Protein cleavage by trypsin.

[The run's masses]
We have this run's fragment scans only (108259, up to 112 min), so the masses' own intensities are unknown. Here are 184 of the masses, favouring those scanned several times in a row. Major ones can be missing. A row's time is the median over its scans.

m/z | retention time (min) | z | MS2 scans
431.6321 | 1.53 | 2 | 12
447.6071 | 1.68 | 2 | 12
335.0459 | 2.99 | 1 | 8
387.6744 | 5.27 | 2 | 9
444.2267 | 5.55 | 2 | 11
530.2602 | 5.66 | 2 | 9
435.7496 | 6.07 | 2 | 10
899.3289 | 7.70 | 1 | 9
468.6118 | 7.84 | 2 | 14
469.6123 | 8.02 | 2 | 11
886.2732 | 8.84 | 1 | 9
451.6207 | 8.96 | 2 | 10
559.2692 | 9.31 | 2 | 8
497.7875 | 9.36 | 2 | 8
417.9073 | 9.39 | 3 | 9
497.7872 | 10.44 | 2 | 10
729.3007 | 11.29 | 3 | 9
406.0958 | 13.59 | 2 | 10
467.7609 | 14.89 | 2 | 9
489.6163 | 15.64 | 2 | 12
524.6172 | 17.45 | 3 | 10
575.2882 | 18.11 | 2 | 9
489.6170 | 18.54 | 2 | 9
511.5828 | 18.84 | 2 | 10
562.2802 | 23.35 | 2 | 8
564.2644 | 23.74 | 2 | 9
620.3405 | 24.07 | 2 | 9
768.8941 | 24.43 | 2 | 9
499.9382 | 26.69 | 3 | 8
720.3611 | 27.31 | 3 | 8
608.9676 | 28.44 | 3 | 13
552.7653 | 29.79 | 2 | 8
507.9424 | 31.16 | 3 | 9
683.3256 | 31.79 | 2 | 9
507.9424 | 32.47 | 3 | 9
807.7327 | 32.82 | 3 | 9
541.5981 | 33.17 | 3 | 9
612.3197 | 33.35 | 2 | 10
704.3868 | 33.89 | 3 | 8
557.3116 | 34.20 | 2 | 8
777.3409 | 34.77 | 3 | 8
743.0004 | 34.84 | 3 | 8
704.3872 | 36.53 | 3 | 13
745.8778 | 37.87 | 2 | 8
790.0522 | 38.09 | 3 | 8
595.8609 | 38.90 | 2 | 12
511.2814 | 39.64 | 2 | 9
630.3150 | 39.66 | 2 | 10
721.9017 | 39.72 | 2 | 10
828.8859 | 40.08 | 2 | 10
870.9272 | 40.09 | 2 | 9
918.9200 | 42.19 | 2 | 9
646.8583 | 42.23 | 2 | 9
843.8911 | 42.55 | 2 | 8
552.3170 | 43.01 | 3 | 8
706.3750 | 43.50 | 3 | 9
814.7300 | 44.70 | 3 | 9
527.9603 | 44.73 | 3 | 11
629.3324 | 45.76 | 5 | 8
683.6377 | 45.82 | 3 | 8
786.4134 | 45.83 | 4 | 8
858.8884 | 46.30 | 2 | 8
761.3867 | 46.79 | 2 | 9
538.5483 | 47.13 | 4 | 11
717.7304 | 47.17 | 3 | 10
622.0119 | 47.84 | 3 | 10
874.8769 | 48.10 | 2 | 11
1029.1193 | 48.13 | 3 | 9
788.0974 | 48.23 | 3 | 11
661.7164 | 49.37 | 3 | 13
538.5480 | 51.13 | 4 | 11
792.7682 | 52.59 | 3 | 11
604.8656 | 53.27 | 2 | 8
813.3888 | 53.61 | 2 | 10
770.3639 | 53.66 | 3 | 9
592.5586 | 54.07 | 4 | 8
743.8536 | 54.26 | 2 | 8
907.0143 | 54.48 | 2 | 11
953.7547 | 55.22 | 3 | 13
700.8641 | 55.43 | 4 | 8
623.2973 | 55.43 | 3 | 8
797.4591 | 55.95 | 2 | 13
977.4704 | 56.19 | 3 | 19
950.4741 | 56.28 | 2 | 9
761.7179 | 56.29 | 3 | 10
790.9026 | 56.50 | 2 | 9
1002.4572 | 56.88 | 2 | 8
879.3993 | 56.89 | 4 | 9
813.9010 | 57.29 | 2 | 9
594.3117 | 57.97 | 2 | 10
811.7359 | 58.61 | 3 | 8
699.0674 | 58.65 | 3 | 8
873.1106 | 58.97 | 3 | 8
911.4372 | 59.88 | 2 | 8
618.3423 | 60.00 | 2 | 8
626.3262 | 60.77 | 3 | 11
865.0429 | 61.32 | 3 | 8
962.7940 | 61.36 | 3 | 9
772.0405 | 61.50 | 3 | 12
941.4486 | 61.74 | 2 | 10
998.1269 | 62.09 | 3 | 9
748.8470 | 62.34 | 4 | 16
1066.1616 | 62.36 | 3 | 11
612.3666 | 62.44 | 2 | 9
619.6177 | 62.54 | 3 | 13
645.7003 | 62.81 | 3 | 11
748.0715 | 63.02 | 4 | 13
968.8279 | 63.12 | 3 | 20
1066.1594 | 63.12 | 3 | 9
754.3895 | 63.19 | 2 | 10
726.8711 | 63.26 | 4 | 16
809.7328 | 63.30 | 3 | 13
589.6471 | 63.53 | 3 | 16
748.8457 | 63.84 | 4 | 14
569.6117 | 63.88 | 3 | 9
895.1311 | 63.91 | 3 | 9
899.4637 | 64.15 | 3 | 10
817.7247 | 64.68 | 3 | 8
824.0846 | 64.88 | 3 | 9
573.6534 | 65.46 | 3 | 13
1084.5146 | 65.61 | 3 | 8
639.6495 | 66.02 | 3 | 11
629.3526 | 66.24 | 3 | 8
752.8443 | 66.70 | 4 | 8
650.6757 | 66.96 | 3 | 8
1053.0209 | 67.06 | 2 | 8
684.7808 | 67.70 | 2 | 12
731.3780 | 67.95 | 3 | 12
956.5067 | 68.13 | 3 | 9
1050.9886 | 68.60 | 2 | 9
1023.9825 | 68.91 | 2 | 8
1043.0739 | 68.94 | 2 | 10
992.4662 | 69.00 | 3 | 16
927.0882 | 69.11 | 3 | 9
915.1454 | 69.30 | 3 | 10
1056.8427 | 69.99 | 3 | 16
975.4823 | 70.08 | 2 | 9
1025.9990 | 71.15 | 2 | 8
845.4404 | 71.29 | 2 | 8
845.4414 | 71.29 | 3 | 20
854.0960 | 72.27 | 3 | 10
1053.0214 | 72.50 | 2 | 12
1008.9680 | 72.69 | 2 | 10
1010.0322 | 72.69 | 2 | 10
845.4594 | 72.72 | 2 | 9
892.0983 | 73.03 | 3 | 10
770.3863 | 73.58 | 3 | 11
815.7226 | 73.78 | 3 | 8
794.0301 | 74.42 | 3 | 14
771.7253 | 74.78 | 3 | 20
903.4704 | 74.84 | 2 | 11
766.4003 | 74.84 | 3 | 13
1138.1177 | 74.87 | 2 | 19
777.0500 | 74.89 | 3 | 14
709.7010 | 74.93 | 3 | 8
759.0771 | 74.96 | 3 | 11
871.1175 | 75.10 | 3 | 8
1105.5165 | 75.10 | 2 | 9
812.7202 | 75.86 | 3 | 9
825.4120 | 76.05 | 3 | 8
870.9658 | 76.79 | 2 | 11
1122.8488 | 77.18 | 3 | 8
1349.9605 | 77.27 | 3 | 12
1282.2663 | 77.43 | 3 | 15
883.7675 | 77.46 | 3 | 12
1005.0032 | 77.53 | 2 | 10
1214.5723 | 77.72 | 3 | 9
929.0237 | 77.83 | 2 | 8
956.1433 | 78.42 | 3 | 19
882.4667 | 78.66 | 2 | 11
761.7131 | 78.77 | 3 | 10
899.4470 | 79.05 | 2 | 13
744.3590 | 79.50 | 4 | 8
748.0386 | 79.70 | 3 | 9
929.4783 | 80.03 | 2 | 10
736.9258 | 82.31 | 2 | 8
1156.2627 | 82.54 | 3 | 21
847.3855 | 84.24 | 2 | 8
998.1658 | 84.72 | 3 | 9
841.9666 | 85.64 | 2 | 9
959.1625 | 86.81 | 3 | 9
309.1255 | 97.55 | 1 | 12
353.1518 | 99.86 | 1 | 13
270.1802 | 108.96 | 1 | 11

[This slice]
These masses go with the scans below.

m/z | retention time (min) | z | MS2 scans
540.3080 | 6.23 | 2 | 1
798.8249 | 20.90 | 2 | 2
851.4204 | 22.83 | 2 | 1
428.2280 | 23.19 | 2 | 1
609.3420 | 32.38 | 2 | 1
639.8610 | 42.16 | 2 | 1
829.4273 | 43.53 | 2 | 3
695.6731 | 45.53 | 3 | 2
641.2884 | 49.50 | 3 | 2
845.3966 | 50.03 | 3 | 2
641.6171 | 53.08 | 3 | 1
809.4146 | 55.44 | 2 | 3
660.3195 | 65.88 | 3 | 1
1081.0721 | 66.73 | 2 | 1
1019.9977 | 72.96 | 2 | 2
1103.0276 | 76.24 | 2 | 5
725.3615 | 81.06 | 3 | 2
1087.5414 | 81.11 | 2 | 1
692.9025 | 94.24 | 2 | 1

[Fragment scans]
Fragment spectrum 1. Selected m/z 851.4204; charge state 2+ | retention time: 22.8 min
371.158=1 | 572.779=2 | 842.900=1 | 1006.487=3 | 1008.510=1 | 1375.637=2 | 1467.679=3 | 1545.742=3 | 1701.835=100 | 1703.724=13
Ions assigned: [(1701.835, "parent"), (1545.742, "y15"), (1006.487, "y10"), (1467.679, "b15-NH3"), (1375.637, "y13"), (842.900, "parent-NH3^2")]
Call: GVGIMTHC(cam)NAGTLATAK
Match probability: 60%

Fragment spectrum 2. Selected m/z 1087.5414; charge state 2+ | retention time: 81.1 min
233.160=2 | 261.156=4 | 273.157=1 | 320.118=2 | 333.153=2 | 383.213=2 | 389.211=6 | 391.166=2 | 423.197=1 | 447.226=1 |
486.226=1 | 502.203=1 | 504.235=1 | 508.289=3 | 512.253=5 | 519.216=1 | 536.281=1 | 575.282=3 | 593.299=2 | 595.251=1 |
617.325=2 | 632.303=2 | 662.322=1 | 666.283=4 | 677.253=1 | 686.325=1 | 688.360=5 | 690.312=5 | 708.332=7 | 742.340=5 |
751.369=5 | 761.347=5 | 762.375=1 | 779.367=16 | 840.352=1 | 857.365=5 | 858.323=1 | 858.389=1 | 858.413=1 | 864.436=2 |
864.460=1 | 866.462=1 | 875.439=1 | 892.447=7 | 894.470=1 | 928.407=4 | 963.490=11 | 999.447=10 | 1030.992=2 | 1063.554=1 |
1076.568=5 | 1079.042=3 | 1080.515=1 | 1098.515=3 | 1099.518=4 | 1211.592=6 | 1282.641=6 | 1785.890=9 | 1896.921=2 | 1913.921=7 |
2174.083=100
Ions assigned: [(2174.083, "parent"), (779.367, "b7"), (963.490, "b9"), (999.447, "y9"), (1785.890, "y17"), (708.332, "b6"), (892.447, "b8"), (1913.921, "y18"), (389.211, "b3"), (1282.641, "y12"), (1211.592, "y11"), (742.340, "y6"), (857.365, "y7"), (751.369, "a7"), (1076.568, "b10"), (512.253, "y4"), (761.347, "b7-H2O"), (690.312, "b6-H2O"), (1099.518, "y10 13C"), (928.407, "y8"), (261.156, "b2"), (575.282, "b5-H2O"), (1098.515, "y10"), (1079.042, "parent-NH3^2"), (508.289, "a4"), (233.160, "a2"), (1896.921, "y18-NH3"), (383.213, "y3"), (333.153, "internal QFG"), (1030.992, "y19^2"), (593.299, "b5"), (423.197, "internal FQF"), (840.352, "y7-NH3"), (536.281, "b4"), (875.439, "b8-NH3"), (864.460, "a8"), (1080.515, "y10-H2O")]
Call: IFQFGDAIAIVAADTEEHAR
Match probability: 99%

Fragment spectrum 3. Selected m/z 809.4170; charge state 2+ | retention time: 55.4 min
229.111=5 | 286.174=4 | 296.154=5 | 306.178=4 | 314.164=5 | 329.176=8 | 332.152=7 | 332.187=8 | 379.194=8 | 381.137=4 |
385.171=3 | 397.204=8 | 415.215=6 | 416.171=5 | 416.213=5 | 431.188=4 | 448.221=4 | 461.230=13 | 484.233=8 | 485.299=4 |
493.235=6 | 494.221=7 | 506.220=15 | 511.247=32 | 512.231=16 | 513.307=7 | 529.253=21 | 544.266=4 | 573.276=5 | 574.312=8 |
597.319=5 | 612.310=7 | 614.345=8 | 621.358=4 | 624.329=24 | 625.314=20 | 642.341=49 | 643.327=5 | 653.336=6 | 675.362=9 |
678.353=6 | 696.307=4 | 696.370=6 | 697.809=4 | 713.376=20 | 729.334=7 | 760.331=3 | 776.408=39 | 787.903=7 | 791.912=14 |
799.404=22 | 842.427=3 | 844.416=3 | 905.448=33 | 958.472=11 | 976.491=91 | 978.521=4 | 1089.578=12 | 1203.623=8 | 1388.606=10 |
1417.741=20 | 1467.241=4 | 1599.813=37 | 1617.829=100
Ions assigned: [(1617.829, "parent"), (976.491, "y9"), (642.341, "b6"), (776.408, "y7"), (905.448, "y8"), (511.247, "b5-H2O"), (624.329, "b6-H2O"), (529.253, "b5"), (713.376, "b7"), (625.314, "b6-NH3"), (1417.741, "y13"), (512.231, "b5-NH3"), (461.230, "y4"), (1089.578, "y10"), (958.472, "y9-H2O"), (675.362, "y6"), (332.187, "y3"), (574.312, "y5"), (614.345, "a6"), (397.204, "b4-H2O"), (1203.623, "y11"), (415.215, "b4"), (314.164, "b3"), (296.154, "b3-H2O"), (286.174, "a3"), (842.427, "b8")]
Call: EALTNIAETTLENAK
Match probability: 99%

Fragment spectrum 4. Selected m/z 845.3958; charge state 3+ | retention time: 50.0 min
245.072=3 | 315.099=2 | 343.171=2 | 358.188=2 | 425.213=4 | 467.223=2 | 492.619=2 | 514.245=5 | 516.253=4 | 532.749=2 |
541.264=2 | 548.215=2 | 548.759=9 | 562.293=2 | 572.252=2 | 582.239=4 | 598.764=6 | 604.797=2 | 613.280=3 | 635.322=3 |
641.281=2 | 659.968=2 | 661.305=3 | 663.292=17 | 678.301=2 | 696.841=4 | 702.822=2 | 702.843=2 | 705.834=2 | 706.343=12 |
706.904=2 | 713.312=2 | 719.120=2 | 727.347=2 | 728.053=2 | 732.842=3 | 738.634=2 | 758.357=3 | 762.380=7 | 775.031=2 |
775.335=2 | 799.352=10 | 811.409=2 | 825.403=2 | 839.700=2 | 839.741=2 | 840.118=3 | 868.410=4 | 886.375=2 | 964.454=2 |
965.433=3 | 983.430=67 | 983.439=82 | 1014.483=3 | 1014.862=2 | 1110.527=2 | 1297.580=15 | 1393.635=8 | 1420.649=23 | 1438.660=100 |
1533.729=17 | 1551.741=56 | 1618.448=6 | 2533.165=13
Ions assigned: [(1438.660, "b13"), (983.439, "y9"), (1551.741, "b14"), (1420.649, "b13-H2O"), (663.292, "b12^2"), (1533.729, "b14-H2O"), (799.352, "y7"), (548.759, "y10^2"), (598.764, "b11^2"), (425.213, "y3"), (582.239, "b5"), (868.410, "b16^2"), (661.305, "b6-H2O"), (613.280, "y5"), (965.433, "y9-H2O"), (727.347, "y13^2"), (467.223, "b4"), (886.375, "y8"), (541.264, "b10^2")]
Call: SEIHDPVTTTDELIPSGETSSYR
Match probability: 90%

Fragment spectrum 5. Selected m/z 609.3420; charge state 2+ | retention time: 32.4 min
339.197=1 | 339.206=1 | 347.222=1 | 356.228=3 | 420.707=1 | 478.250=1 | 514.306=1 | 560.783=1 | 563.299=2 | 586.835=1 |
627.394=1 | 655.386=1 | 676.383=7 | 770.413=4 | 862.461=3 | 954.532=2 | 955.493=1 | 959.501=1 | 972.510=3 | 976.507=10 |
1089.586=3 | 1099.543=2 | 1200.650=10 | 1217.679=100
Ions assigned: [(1217.679, "parent"), (976.507, "y8"), (676.383, "y6"), (770.413, "b6"), (972.510, "b8"), (356.228, "b3"), (1089.586, "y9"), (862.461, "y7"), (563.299, "y5"), (339.197, "b3-NH3"), (655.386, "b5"), (478.250, "b8-NH3^2"), (347.222, "y3"), (627.394, "a5")]
Call: KINWLDTTVK
Match probability: 99%

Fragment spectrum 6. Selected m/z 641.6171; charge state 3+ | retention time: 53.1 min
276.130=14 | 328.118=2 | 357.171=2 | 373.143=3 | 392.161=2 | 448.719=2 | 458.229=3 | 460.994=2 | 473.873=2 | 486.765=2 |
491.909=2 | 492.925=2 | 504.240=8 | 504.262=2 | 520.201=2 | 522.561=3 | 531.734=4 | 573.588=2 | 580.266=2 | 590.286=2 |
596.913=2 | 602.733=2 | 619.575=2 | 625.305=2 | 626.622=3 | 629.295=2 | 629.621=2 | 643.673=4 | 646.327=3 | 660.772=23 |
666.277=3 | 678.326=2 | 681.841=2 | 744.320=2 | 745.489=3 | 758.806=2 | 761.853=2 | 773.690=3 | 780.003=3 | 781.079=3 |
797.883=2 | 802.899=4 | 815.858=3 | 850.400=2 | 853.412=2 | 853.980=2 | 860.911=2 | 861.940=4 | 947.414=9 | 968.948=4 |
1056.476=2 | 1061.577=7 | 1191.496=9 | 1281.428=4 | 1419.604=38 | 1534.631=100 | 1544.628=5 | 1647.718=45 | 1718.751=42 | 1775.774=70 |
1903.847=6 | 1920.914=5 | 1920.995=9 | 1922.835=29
Ions assigned: [(1534.631, "y12"), (1775.774, "y15"), (1647.718, "y13"), (1718.751, "y14"), (1419.604, "y11"), (1922.835, "parent"), (660.772, "y10^2"), (276.130, "b3"), (1191.496, "y9"), (504.240, "b5"), (531.734, "y8^2"), (646.327, "y5"), (629.295, "y5-NH3"), (744.320, "y6-NH3"), (573.588, "y14^3")]
Call: FGALDVEEN(deam)WDDEARR
Match probability: 98%

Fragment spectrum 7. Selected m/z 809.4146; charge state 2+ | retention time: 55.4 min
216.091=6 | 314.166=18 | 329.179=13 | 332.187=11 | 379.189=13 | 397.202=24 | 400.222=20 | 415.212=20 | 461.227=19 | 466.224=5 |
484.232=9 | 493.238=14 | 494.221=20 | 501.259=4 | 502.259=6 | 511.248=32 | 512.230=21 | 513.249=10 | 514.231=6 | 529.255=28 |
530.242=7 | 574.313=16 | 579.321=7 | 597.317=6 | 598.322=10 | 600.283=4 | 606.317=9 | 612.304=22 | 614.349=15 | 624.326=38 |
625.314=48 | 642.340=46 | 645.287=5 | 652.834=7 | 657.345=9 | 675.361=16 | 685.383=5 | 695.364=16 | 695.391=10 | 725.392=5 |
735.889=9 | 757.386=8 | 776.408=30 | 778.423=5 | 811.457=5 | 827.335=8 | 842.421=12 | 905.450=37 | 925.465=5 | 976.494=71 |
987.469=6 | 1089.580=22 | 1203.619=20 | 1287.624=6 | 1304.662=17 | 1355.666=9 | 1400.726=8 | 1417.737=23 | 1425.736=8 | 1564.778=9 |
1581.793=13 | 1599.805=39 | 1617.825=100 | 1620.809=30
The same precursor as scan 3 and at about the same time. The peaks in common include that scan's y5, y6, y7, y8, y9, y10, y11 and y13.
Ions assigned: [(1617.825, "parent"), (976.494, "y9"), (625.314, "b6-NH3"), (642.340, "b6"), (624.326, "b6-H2O"), (905.450, "y8"), (511.248, "b5-H2O"), (776.408, "y7"), (529.255, "b5"), (397.202, "b4-H2O"), (1417.737, "y13"), (1089.580, "y10"), (512.230, "b5-NH3"), (415.212, "b4"), (1203.619, "y11"), (461.227, "y4"), (314.166, "b3"), (1304.662, "y12"), (574.313, "y5"), (675.361, "y6"), (695.364, "b7-H2O"), (614.349, "a6"), (329.179, "internal LTN"), (842.421, "b8"), (332.187, "y3"), (657.345, "y6-H2O"), (735.889, "y14-H2O^2"), (1400.726, "y13-NH3"), (652.834, "y12^2"), (1287.624, "y12-NH3"), (925.465, "b9-H2O"), (501.259, "a5")]
Call: EALTNIAETTLENAK
Match probability: 99%

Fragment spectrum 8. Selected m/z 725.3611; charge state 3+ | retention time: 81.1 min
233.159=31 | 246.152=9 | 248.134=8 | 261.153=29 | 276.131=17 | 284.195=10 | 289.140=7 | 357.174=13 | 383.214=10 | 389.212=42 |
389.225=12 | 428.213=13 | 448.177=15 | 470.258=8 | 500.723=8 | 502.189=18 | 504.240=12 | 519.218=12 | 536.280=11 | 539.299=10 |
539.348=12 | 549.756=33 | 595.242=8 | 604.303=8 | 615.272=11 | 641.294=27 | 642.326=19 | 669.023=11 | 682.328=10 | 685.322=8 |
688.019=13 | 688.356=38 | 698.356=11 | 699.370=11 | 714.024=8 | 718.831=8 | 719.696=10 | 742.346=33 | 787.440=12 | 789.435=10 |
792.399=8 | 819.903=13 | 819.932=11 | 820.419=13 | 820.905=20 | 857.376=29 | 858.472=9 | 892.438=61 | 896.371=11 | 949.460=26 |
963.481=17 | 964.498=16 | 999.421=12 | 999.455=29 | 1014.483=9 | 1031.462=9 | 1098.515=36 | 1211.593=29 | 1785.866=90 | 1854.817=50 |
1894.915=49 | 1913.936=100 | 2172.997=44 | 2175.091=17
Same neutral mass as scan 2, in a different charge state and at about the same time. Shared peaks include that scan's y3, y6, y7, y9, y10, y11, y17 and y18.
Ions assigned: [(1913.936, "y18"), (1785.866, "y17"), (892.438, "b8"), (389.212, "b3"), (1098.515, "y10"), (742.346, "y6"), (549.756, "y10^2"), (233.159, "a2"), (1211.593, "y11"), (857.376, "y7"), (261.153, "b2"), (999.455, "y9"), (641.294, "y5"), (276.131, "internal FQ"), (963.481, "b9"), (448.177, "internal QFGD"), (819.903, "y16^2"), (357.174, "internal GDAI"), (536.280, "b4"), (698.356, "y13^2"), (719.696, "parent-NH3^3"), (284.195, "internal AIV"), (383.214, "y3"), (246.152, "y2")]
Call: IFQFGDAIAIVAADTEEHAR
Match probability: 99%

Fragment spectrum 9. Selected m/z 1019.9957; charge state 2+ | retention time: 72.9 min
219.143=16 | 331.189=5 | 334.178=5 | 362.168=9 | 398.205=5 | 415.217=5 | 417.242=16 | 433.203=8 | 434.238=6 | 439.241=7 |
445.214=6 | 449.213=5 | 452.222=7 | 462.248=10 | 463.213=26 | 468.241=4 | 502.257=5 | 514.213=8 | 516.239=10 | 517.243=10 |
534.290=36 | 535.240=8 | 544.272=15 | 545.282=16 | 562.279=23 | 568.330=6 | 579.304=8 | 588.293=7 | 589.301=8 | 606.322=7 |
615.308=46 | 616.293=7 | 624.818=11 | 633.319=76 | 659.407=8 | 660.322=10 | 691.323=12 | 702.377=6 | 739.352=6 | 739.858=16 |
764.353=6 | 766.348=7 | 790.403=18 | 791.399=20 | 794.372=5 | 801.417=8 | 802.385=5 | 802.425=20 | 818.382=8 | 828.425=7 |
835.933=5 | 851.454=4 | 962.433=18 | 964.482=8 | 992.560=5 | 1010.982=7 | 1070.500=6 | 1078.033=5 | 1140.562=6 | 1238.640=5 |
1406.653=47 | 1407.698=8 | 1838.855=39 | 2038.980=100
Ions assigned: [(2038.980, "parent"), (633.319, "b6"), (1406.653, "y13"), (615.308, "b6-H2O"), (1838.855, "y17"), (534.290, "a5"), (463.213, "b4"), (562.279, "b5"), (962.433, "y9"), (417.242, "y3"), (544.272, "b5-H2O"), (660.322, "y6"), (362.168, "internal VFD"), (801.417, "b8"), (433.203, "internal FDVA"), (964.482, "b9"), (1010.982, "parent-H2O^2"), (739.352, "y14^2"), (445.214, "b4-H2O"), (802.385, "y8")]
Call: TVFDVAPAYLC(cam)AADGAELR
Match probability: 99%

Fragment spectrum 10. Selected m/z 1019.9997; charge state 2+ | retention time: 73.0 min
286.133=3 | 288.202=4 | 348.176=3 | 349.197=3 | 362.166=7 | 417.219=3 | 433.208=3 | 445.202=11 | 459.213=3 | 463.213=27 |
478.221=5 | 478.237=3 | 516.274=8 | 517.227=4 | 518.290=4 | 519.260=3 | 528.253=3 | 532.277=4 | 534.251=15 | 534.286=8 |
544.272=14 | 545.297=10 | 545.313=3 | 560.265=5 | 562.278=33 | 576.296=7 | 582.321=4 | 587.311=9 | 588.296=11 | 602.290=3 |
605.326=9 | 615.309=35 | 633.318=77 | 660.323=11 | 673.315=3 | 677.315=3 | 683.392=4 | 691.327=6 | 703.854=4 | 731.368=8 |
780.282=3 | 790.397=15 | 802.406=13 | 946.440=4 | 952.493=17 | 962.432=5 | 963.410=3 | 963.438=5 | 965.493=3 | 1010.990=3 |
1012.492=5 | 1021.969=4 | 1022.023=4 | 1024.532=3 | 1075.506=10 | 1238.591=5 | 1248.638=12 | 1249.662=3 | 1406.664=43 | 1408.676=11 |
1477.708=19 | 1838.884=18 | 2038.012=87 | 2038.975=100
Same precursor as scan 9 and at about the same time. The peaks in common include that scan's b4, b5, b6, y6, y9, y13 and y17.
Ions assigned: [(2038.975, "parent"), (633.318, "b6"), (1406.664, "y13"), (615.309, "b6-H2O"), (562.278, "b5"), (463.213, "b4"), (1477.708, "y14"), (1838.884, "y17"), (544.272, "b5-H2O"), (802.406, "y8"), (660.323, "y6"), (445.202, "b4-H2O"), (1075.506, "y10"), (545.297, "y5"), (605.326, "a6"), (731.368, "y7"), (534.286, "a5"), (362.166, "internal VFD"), (963.438, "y9 13C"), (1238.591, "y11"), (962.432, "y9"), (288.202, "y2"), (1010.990, "parent-H2O^2"), (433.208, "internal FDVA")]
Call: TVFDVAPAYLC(cam)AADGAELR
Match probability: 99%

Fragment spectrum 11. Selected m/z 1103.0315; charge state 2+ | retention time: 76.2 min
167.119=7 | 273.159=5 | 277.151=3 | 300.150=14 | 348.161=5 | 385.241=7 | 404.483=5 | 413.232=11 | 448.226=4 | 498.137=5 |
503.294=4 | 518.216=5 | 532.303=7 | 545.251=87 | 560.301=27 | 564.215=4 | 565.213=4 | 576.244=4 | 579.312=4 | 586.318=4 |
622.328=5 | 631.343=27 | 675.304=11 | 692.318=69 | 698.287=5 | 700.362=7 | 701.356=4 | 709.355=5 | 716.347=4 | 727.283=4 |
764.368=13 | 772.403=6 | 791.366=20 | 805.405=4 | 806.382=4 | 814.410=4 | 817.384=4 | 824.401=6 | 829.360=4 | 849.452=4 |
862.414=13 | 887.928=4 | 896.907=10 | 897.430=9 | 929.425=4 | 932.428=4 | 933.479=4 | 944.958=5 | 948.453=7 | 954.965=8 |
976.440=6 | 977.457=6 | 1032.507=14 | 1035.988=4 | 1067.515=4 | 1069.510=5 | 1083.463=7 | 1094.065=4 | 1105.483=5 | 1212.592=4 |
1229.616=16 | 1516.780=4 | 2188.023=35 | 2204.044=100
Ions assigned: [(545.251, "y5"), (692.318, "y6"), (560.301, "b5"), (631.343, "b6"), (791.366, "b7"), (1229.616, "y11"), (300.150, "b3"), (862.414, "b8"), (675.304, "y6-NH3"), (413.232, "b4"), (896.907, "y16^2"), (385.241, "a4"), (948.453, "a9"), (976.440, "b9"), (944.958, "y17-NH3^2"), (805.405, "y7"), (1212.592, "y11-NH3")]
Call: DAIIFAC(cam)ANPTPEIFPDDAK
Match probability: 99%

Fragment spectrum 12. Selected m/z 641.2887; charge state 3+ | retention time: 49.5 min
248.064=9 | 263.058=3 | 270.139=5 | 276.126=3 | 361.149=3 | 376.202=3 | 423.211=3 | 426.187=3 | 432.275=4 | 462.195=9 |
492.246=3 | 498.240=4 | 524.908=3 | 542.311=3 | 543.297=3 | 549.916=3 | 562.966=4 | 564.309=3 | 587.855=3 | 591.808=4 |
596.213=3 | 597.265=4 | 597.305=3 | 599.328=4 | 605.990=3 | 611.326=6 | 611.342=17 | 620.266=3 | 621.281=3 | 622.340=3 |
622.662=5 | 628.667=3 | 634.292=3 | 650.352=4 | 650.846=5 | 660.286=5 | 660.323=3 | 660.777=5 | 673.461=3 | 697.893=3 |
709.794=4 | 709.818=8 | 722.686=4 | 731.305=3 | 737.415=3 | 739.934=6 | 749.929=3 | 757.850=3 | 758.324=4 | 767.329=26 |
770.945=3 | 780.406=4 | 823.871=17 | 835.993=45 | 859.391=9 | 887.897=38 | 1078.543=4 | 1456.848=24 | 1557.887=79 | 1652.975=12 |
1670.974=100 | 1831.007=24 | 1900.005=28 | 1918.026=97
Ions assigned: [(887.897, "y15^2"), (767.329, "y12^2"), (823.871, "y13^2"), (859.391, "y14^2"), (709.818, "y11^2"), (660.286, "y10^2"), (758.324, "y12-H2O^2")]
Call: FGALDVEENWDDEARR
Match probability: 90%

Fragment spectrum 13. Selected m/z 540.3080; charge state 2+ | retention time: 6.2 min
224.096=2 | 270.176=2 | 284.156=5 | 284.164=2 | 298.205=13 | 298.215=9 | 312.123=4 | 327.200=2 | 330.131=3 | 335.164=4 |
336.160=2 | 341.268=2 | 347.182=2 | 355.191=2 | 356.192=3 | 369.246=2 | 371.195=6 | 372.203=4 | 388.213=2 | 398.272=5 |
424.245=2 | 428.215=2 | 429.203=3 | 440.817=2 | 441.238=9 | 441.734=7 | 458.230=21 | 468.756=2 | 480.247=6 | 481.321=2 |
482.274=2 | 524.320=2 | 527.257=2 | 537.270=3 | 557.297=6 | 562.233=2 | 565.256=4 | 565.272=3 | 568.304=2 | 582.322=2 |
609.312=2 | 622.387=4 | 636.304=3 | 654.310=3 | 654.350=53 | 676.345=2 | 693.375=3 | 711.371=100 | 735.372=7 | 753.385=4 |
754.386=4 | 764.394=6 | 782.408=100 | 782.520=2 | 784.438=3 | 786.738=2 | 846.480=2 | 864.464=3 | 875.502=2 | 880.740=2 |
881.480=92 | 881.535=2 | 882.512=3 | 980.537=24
Ions assigned: [(711.371, "y7"), (782.408, "y8"), (881.480, "y9"), (654.350, "y6"), (980.537, "y10"), (458.230, "y4"), (298.215, "b3"), (441.238, "y9^2"), (371.195, "y3"), (764.394, "y8-H2O"), (557.297, "y5"), (284.156, "internal PVS"), (622.387, "b7"), (356.192, "y7^2"), (864.464, "y9-NH3"), (284.164, "y2"), (327.200, "internal VVAG"), (347.182, "y7-H2O^2"), (270.176, "internal VVA"), (369.246, "b4")]
Call: VVVAGPVSSHK
Match probability: 99%

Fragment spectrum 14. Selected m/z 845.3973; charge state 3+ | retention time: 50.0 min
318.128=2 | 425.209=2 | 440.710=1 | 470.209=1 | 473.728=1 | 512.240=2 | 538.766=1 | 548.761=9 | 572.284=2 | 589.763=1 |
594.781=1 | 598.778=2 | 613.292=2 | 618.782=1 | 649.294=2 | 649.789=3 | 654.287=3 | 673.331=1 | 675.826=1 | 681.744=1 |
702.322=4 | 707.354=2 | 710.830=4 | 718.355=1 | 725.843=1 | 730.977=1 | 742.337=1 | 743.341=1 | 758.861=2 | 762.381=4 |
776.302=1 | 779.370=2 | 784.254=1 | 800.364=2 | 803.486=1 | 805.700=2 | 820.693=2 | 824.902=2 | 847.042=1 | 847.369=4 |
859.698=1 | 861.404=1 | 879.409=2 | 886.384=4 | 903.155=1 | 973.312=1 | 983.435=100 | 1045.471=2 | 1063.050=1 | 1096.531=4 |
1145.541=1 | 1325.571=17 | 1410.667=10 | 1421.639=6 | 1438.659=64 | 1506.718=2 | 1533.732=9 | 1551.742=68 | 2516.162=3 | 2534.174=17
Same precursor as scan 4 and at about the same time. The peaks in common include that scan's b11^2, b13, b14, y3, y5, y8, y9 and y10^2.
Ions assigned: [(983.435, "y9"), (1551.742, "b14"), (1438.659, "b13"), (1325.571, "b12"), (2534.174, "parent"), (1410.667, "a13"), (1533.732, "b14-H2O"), (548.761, "y10^2"), (710.830, "b13-H2O^2"), (1096.531, "y10"), (886.384, "y8"), (654.287, "b12-H2O^2"), (425.209, "y3"), (512.240, "y4"), (598.778, "b11^2"), (613.292, "y5"), (318.128, "internal TTD"), (824.902, "b15^2"), (879.409, "b8"), (861.404, "b8-H2O"), (742.337, "y6"), (589.763, "b11-H2O^2")]
Call: SEIHDPVTTTDELIPSGETSSYR
Match probability: 90%

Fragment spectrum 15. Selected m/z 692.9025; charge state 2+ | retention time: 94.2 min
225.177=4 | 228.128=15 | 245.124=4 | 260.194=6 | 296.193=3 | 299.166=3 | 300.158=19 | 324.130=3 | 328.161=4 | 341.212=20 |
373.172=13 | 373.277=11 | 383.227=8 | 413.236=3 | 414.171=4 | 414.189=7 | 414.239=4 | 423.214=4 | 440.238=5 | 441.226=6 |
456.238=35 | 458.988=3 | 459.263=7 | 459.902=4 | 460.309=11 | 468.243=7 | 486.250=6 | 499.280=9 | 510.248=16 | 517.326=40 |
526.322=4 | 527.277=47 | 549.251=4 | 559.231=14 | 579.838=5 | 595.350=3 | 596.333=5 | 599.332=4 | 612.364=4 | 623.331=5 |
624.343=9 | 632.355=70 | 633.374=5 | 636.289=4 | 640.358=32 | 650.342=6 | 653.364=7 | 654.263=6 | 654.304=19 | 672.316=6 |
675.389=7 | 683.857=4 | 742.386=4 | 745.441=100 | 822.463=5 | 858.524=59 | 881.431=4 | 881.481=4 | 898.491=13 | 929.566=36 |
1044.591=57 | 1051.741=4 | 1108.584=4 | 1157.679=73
Ions assigned: [(745.441, "y7"), (1157.679, "y11"), (632.355, "y6"), (858.524, "y8"), (1044.591, "y10"), (527.277, "b5"), (517.326, "y5"), (929.566, "y9"), (456.238, "b4"), (640.358, "b6"), (341.212, "b3"), (228.128, "b2"), (460.309, "y4"), (373.277, "y3"), (499.280, "a5"), (260.194, "y2"), (612.364, "a6"), (413.236, "internal IIDA")]
Call: (cam)-GIIDAILDGSILK
Match probability: 70%

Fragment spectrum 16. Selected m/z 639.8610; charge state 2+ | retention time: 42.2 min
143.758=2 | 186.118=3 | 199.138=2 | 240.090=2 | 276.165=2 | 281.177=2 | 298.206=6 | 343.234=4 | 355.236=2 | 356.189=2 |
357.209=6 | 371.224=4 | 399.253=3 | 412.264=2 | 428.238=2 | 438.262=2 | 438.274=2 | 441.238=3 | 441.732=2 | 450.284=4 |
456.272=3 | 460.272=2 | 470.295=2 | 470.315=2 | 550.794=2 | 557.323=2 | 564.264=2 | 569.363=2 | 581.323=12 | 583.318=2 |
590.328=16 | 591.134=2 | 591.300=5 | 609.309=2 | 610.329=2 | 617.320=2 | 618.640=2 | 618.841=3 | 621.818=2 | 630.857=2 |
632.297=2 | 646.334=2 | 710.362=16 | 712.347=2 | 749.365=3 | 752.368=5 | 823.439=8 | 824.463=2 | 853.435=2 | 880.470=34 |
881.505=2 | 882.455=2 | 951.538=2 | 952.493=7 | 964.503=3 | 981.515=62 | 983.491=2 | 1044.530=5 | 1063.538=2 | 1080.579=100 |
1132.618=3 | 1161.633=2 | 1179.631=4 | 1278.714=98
Ions assigned: [(1080.579, "y9"), (1278.714, "parent"), (981.515, "y8"), (880.470, "y7"), (710.362, "y5"), (590.328, "y10^2"), (581.323, "y4"), (823.439, "y6"), (357.209, "internal VVTG"), (298.206, "b3"), (450.284, "y3"), (1179.631, "y10"), (964.503, "y8-NH3"), (399.253, "b4"), (1132.618, "b10"), (456.272, "b5"), (630.857, "parent-H2O^2"), (1161.633, "y10-H2O"), (1063.538, "y9-NH3"), (569.363, "b6"), (438.274, "b5-H2O")]
Call: VVVTGIEMFRK
Match probability: 99%

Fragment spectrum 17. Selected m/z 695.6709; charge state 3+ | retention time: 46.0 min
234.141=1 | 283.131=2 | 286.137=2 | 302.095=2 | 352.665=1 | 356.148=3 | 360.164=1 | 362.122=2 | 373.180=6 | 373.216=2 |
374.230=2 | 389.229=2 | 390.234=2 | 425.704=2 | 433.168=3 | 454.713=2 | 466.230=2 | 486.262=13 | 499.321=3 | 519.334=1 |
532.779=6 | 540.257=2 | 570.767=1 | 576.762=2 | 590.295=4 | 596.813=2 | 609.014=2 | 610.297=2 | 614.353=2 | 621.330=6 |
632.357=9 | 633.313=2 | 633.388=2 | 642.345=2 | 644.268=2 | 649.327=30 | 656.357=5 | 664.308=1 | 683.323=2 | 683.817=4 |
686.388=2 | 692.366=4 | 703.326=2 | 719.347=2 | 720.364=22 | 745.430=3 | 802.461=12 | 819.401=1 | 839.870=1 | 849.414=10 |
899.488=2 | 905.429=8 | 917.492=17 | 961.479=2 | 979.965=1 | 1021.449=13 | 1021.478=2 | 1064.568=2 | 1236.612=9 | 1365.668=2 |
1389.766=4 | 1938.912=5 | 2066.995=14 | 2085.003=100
Ions assigned: [(2085.003, "parent"), (649.327, "b5"), (720.364, "b6"), (917.492, "y8"), (1021.449, "b9"), (486.262, "b4"), (802.461, "y7"), (849.414, "b7"), (632.357, "y5"), (1236.612, "y11"), (905.429, "b16^2"), (621.330, "a5"), (532.779, "y9^2"), (373.180, "b3"), (1938.912, "b17"), (590.295, "y10^2"), (692.366, "a6"), (499.321, "y4-H2O"), (745.430, "y6"), (356.148, "b3-NH3"), (610.297, "y11-NH3^2"), (683.323, "y12^2"), (1064.568, "y9"), (614.353, "y5-H2O"), (302.095, "internal EGD"), (899.488, "y8-H2O"), (703.326, "b6-NH3"), (286.137, "internal DGI"), (1365.668, "y12"), (839.870, "b15-H2O^2")]
Call: RTDLYAEGDFDGIDKLEK
Match probability: 99%

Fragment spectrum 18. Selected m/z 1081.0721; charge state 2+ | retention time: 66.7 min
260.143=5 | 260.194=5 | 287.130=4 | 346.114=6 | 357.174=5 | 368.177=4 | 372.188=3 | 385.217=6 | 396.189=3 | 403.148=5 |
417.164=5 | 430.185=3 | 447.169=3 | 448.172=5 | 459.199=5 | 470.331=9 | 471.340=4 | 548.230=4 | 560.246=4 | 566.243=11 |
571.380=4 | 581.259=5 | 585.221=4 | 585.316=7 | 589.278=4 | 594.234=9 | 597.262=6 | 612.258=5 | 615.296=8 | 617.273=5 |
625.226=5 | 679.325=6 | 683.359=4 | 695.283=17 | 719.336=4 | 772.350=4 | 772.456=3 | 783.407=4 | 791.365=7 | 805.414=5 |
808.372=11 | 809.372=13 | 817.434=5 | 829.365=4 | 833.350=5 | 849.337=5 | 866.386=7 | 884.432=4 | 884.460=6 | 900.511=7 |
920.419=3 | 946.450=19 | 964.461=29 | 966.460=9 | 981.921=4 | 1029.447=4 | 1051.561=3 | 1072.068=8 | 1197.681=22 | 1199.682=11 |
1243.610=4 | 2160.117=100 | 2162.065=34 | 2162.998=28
Ions assigned: [(964.461, "b9"), (1197.681, "y12"), (946.450, "b9-H2O"), (695.283, "b6"), (808.372, "b7"), (566.243, "b5"), (470.331, "y4"), (1072.068, "parent-H2O^2"), (900.511, "y9"), (260.194, "y2"), (571.380, "y5"), (548.230, "b5-H2O"), (1243.610, "b12-H2O"), (447.169, "internal TTDE"), (772.456, "y7")]
Call: TFTTDEIGVPTVGANSTPLIK
Match probability: 90%

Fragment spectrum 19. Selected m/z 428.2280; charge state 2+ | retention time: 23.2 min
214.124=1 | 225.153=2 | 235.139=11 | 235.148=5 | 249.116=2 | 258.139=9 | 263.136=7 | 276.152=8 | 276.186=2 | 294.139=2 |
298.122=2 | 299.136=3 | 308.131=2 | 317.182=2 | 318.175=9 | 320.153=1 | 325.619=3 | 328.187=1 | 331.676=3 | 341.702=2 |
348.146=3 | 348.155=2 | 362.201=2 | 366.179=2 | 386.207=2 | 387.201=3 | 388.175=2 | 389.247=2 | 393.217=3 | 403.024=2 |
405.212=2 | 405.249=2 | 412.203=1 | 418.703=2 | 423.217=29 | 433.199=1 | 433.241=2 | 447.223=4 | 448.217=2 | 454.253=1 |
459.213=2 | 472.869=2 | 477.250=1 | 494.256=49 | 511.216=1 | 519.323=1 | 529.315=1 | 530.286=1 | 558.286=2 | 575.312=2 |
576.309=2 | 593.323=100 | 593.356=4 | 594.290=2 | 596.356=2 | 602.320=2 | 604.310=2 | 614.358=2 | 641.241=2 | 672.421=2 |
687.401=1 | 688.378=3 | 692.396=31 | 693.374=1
Ions assigned: [(593.323, "y5"), (494.256, "y4"), (692.396, "y6"), (423.217, "y3"), (235.139, "a2"), (318.175, "internal VAF"), (258.139, "y2-H2O"), (276.152, "y2"), (263.136, "b2"), (362.201, "b3"), (405.212, "y3-H2O"), (433.241, "b4"), (405.249, "a4"), (575.312, "y5-H2O")]
Call: YVVAFEK
Match probability: 99%

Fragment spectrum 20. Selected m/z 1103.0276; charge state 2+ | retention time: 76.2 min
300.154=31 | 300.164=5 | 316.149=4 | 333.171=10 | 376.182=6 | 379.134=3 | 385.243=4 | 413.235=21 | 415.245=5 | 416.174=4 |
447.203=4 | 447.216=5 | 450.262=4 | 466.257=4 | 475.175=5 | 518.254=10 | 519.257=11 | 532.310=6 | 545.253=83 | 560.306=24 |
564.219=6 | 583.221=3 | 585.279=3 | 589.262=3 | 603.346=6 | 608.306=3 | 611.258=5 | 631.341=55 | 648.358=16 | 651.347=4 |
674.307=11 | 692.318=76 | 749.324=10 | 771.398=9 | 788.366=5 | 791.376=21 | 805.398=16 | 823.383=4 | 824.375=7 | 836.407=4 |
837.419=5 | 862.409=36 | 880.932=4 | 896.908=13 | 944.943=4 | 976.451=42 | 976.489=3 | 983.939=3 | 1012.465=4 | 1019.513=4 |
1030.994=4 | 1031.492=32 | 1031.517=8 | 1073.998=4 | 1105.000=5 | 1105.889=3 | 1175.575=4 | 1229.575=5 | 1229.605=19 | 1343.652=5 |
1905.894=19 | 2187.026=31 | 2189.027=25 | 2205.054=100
The same precursor as scan 11 and at about the same time. The peaks in common include that scan's b7, b8, b9, y5, y6, y7, y11 and y16^2.
Ions assigned: [(2205.054, "parent"), (545.253, "y5"), (692.318, "y6"), (631.341, "b6"), (976.451, "b9"), (862.409, "b8"), (1031.492, "y9"), (300.154, "b3"), (560.306, "b5"), (413.235, "b4"), (791.376, "b7"), (1905.894, "y17"), (1229.605, "y11"), (805.398, "y7"), (896.908, "y16^2"), (674.307, "y6-H2O"), (333.171, "y3"), (603.346, "a6"), (532.310, "a5"), (788.366, "y7-NH3"), (1343.652, "y12"), (823.383, "y15^2"), (316.149, "y3-NH3"), (385.243, "a4"), (944.943, "y17-NH3^2")]
Call: DAIIFAC(cam)ANPTPEIFPDDAK
Match probability: 99%

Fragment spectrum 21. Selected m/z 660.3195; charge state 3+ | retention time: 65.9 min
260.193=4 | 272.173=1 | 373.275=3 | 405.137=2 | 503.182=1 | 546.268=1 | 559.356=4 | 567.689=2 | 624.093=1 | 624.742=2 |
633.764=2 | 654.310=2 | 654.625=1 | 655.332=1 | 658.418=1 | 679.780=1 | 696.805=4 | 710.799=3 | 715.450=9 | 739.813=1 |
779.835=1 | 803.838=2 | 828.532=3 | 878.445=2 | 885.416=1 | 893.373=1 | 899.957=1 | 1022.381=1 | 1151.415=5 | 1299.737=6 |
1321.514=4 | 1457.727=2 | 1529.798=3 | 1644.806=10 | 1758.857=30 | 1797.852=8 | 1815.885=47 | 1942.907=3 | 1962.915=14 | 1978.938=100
Ions assigned: [(1978.938, "parent"), (1815.885, "y16"), (1758.857, "y15"), (1644.806, "y14"), (715.450, "y6"), (1797.852, "y16-H2O"), (1299.737, "y11"), (1151.415, "b10"), (260.193, "y2"), (1321.514, "b12"), (559.356, "y4"), (828.532, "y7"), (373.275, "y3"), (1529.798, "y13"), (710.799, "b13^2"), (654.310, "parent-H2O^3"), (803.838, "b14^2"), (503.182, "b9-NH3^2"), (658.418, "y5"), (1022.381, "b9")]
Call: YGNDDDRADEIGVWLLK
Match probability: 99%

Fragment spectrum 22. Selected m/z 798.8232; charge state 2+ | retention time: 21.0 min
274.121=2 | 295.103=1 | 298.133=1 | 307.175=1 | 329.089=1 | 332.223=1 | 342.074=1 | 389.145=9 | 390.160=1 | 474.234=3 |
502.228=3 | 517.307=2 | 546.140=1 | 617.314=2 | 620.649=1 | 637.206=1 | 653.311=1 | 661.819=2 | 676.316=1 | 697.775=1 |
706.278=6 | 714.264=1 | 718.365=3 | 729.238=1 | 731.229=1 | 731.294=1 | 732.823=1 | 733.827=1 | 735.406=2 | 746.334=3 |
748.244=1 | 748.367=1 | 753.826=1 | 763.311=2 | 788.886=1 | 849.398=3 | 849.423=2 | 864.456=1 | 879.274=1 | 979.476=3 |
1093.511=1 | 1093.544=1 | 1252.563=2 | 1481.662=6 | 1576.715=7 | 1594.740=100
Ions assigned: [(706.278, "y12^2"), (718.365, "y6"), (763.311, "y13^2"), (849.423, "y7"), (617.314, "y5"), (697.775, "y12-NH3^2"), (546.140, "b5-NH3"), (879.274, "b8"), (329.089, "b3-NH3"), (748.244, "b7"), (731.229, "b7-NH3")]
Call: ANC(cam)GC(cam)GQMTDDVIR
Match probability: 90%

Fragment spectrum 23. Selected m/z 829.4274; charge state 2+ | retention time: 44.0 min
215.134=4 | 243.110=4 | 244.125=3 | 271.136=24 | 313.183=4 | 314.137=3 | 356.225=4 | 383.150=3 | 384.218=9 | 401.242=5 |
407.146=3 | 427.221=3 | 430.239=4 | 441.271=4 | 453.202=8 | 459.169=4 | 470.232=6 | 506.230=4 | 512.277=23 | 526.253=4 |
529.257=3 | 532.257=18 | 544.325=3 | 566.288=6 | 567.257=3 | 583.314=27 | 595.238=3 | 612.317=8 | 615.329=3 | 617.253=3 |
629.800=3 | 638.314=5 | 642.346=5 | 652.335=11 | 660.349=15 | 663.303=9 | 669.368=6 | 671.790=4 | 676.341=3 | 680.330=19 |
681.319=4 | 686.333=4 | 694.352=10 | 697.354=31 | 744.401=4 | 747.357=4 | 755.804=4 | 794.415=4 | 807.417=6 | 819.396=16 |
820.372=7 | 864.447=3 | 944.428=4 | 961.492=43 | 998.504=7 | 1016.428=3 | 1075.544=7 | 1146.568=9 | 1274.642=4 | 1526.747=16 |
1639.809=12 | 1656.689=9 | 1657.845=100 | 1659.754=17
Ions assigned: [(1657.845, "parent"), (961.492, "y9"), (697.354, "b7"), (583.314, "b6"), (271.136, "b3"), (512.277, "b5"), (680.330, "b7-NH3"), (532.257, "y5"), (1526.747, "b15"), (660.349, "y6"), (694.352, "y13^2"), (1146.568, "y11"), (384.218, "b4"), (612.317, "b12^2"), (998.504, "b10"), (1075.544, "y10"), (566.288, "b6-NH3"), (807.417, "y7"), (642.346, "y6-H2O"), (1274.642, "y12"), (356.225, "a4"), (794.415, "b8"), (313.183, "internal IQA"), (430.239, "internal PGFK"), (864.447, "y8"), (529.257, "y10-H2O^2")]
Call: GNVIQANPGFKPSSEI
Match probability: 99%

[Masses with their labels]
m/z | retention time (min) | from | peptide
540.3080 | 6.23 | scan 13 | VVVAGPVSSHK
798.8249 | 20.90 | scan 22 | ANC(cam)GC(cam)GQMTDDVIR
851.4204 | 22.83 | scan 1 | GVGIMTHC(cam)NAGTLATAK (uncertain)
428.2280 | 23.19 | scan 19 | YVVAFEK
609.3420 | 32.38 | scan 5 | KINWLDTTVK
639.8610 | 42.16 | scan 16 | VVVTGIEMFRK
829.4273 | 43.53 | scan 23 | GNVIQANPGFKPSSEI
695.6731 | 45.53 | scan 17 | RTDLYAEGDFDGIDKLEK
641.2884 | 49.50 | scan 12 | FGALDVEENWDDEARR
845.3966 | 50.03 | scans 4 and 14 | SEIHDPVTTTDELIPSGETSSYR
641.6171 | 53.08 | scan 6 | FGALDVEEN(deam)WDDEARR
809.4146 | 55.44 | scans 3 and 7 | EALTNIAETTLENAK
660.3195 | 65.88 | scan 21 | YGNDDDRADEIGVWLLK
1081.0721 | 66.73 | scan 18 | TFTTDEIGVPTVGANSTPLIK
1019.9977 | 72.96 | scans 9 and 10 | TVFDVAPAYLC(cam)AADGAELR
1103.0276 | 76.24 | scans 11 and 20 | DAIIFAC(cam)ANPTPEIFPDDAK
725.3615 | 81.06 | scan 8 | IFQFGDAIAIVAADTEEHAR
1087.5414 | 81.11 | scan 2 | IFQFGDAIAIVAADTEEHAR
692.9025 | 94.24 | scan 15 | (cam)-GIIDAILDGSILK (uncertain)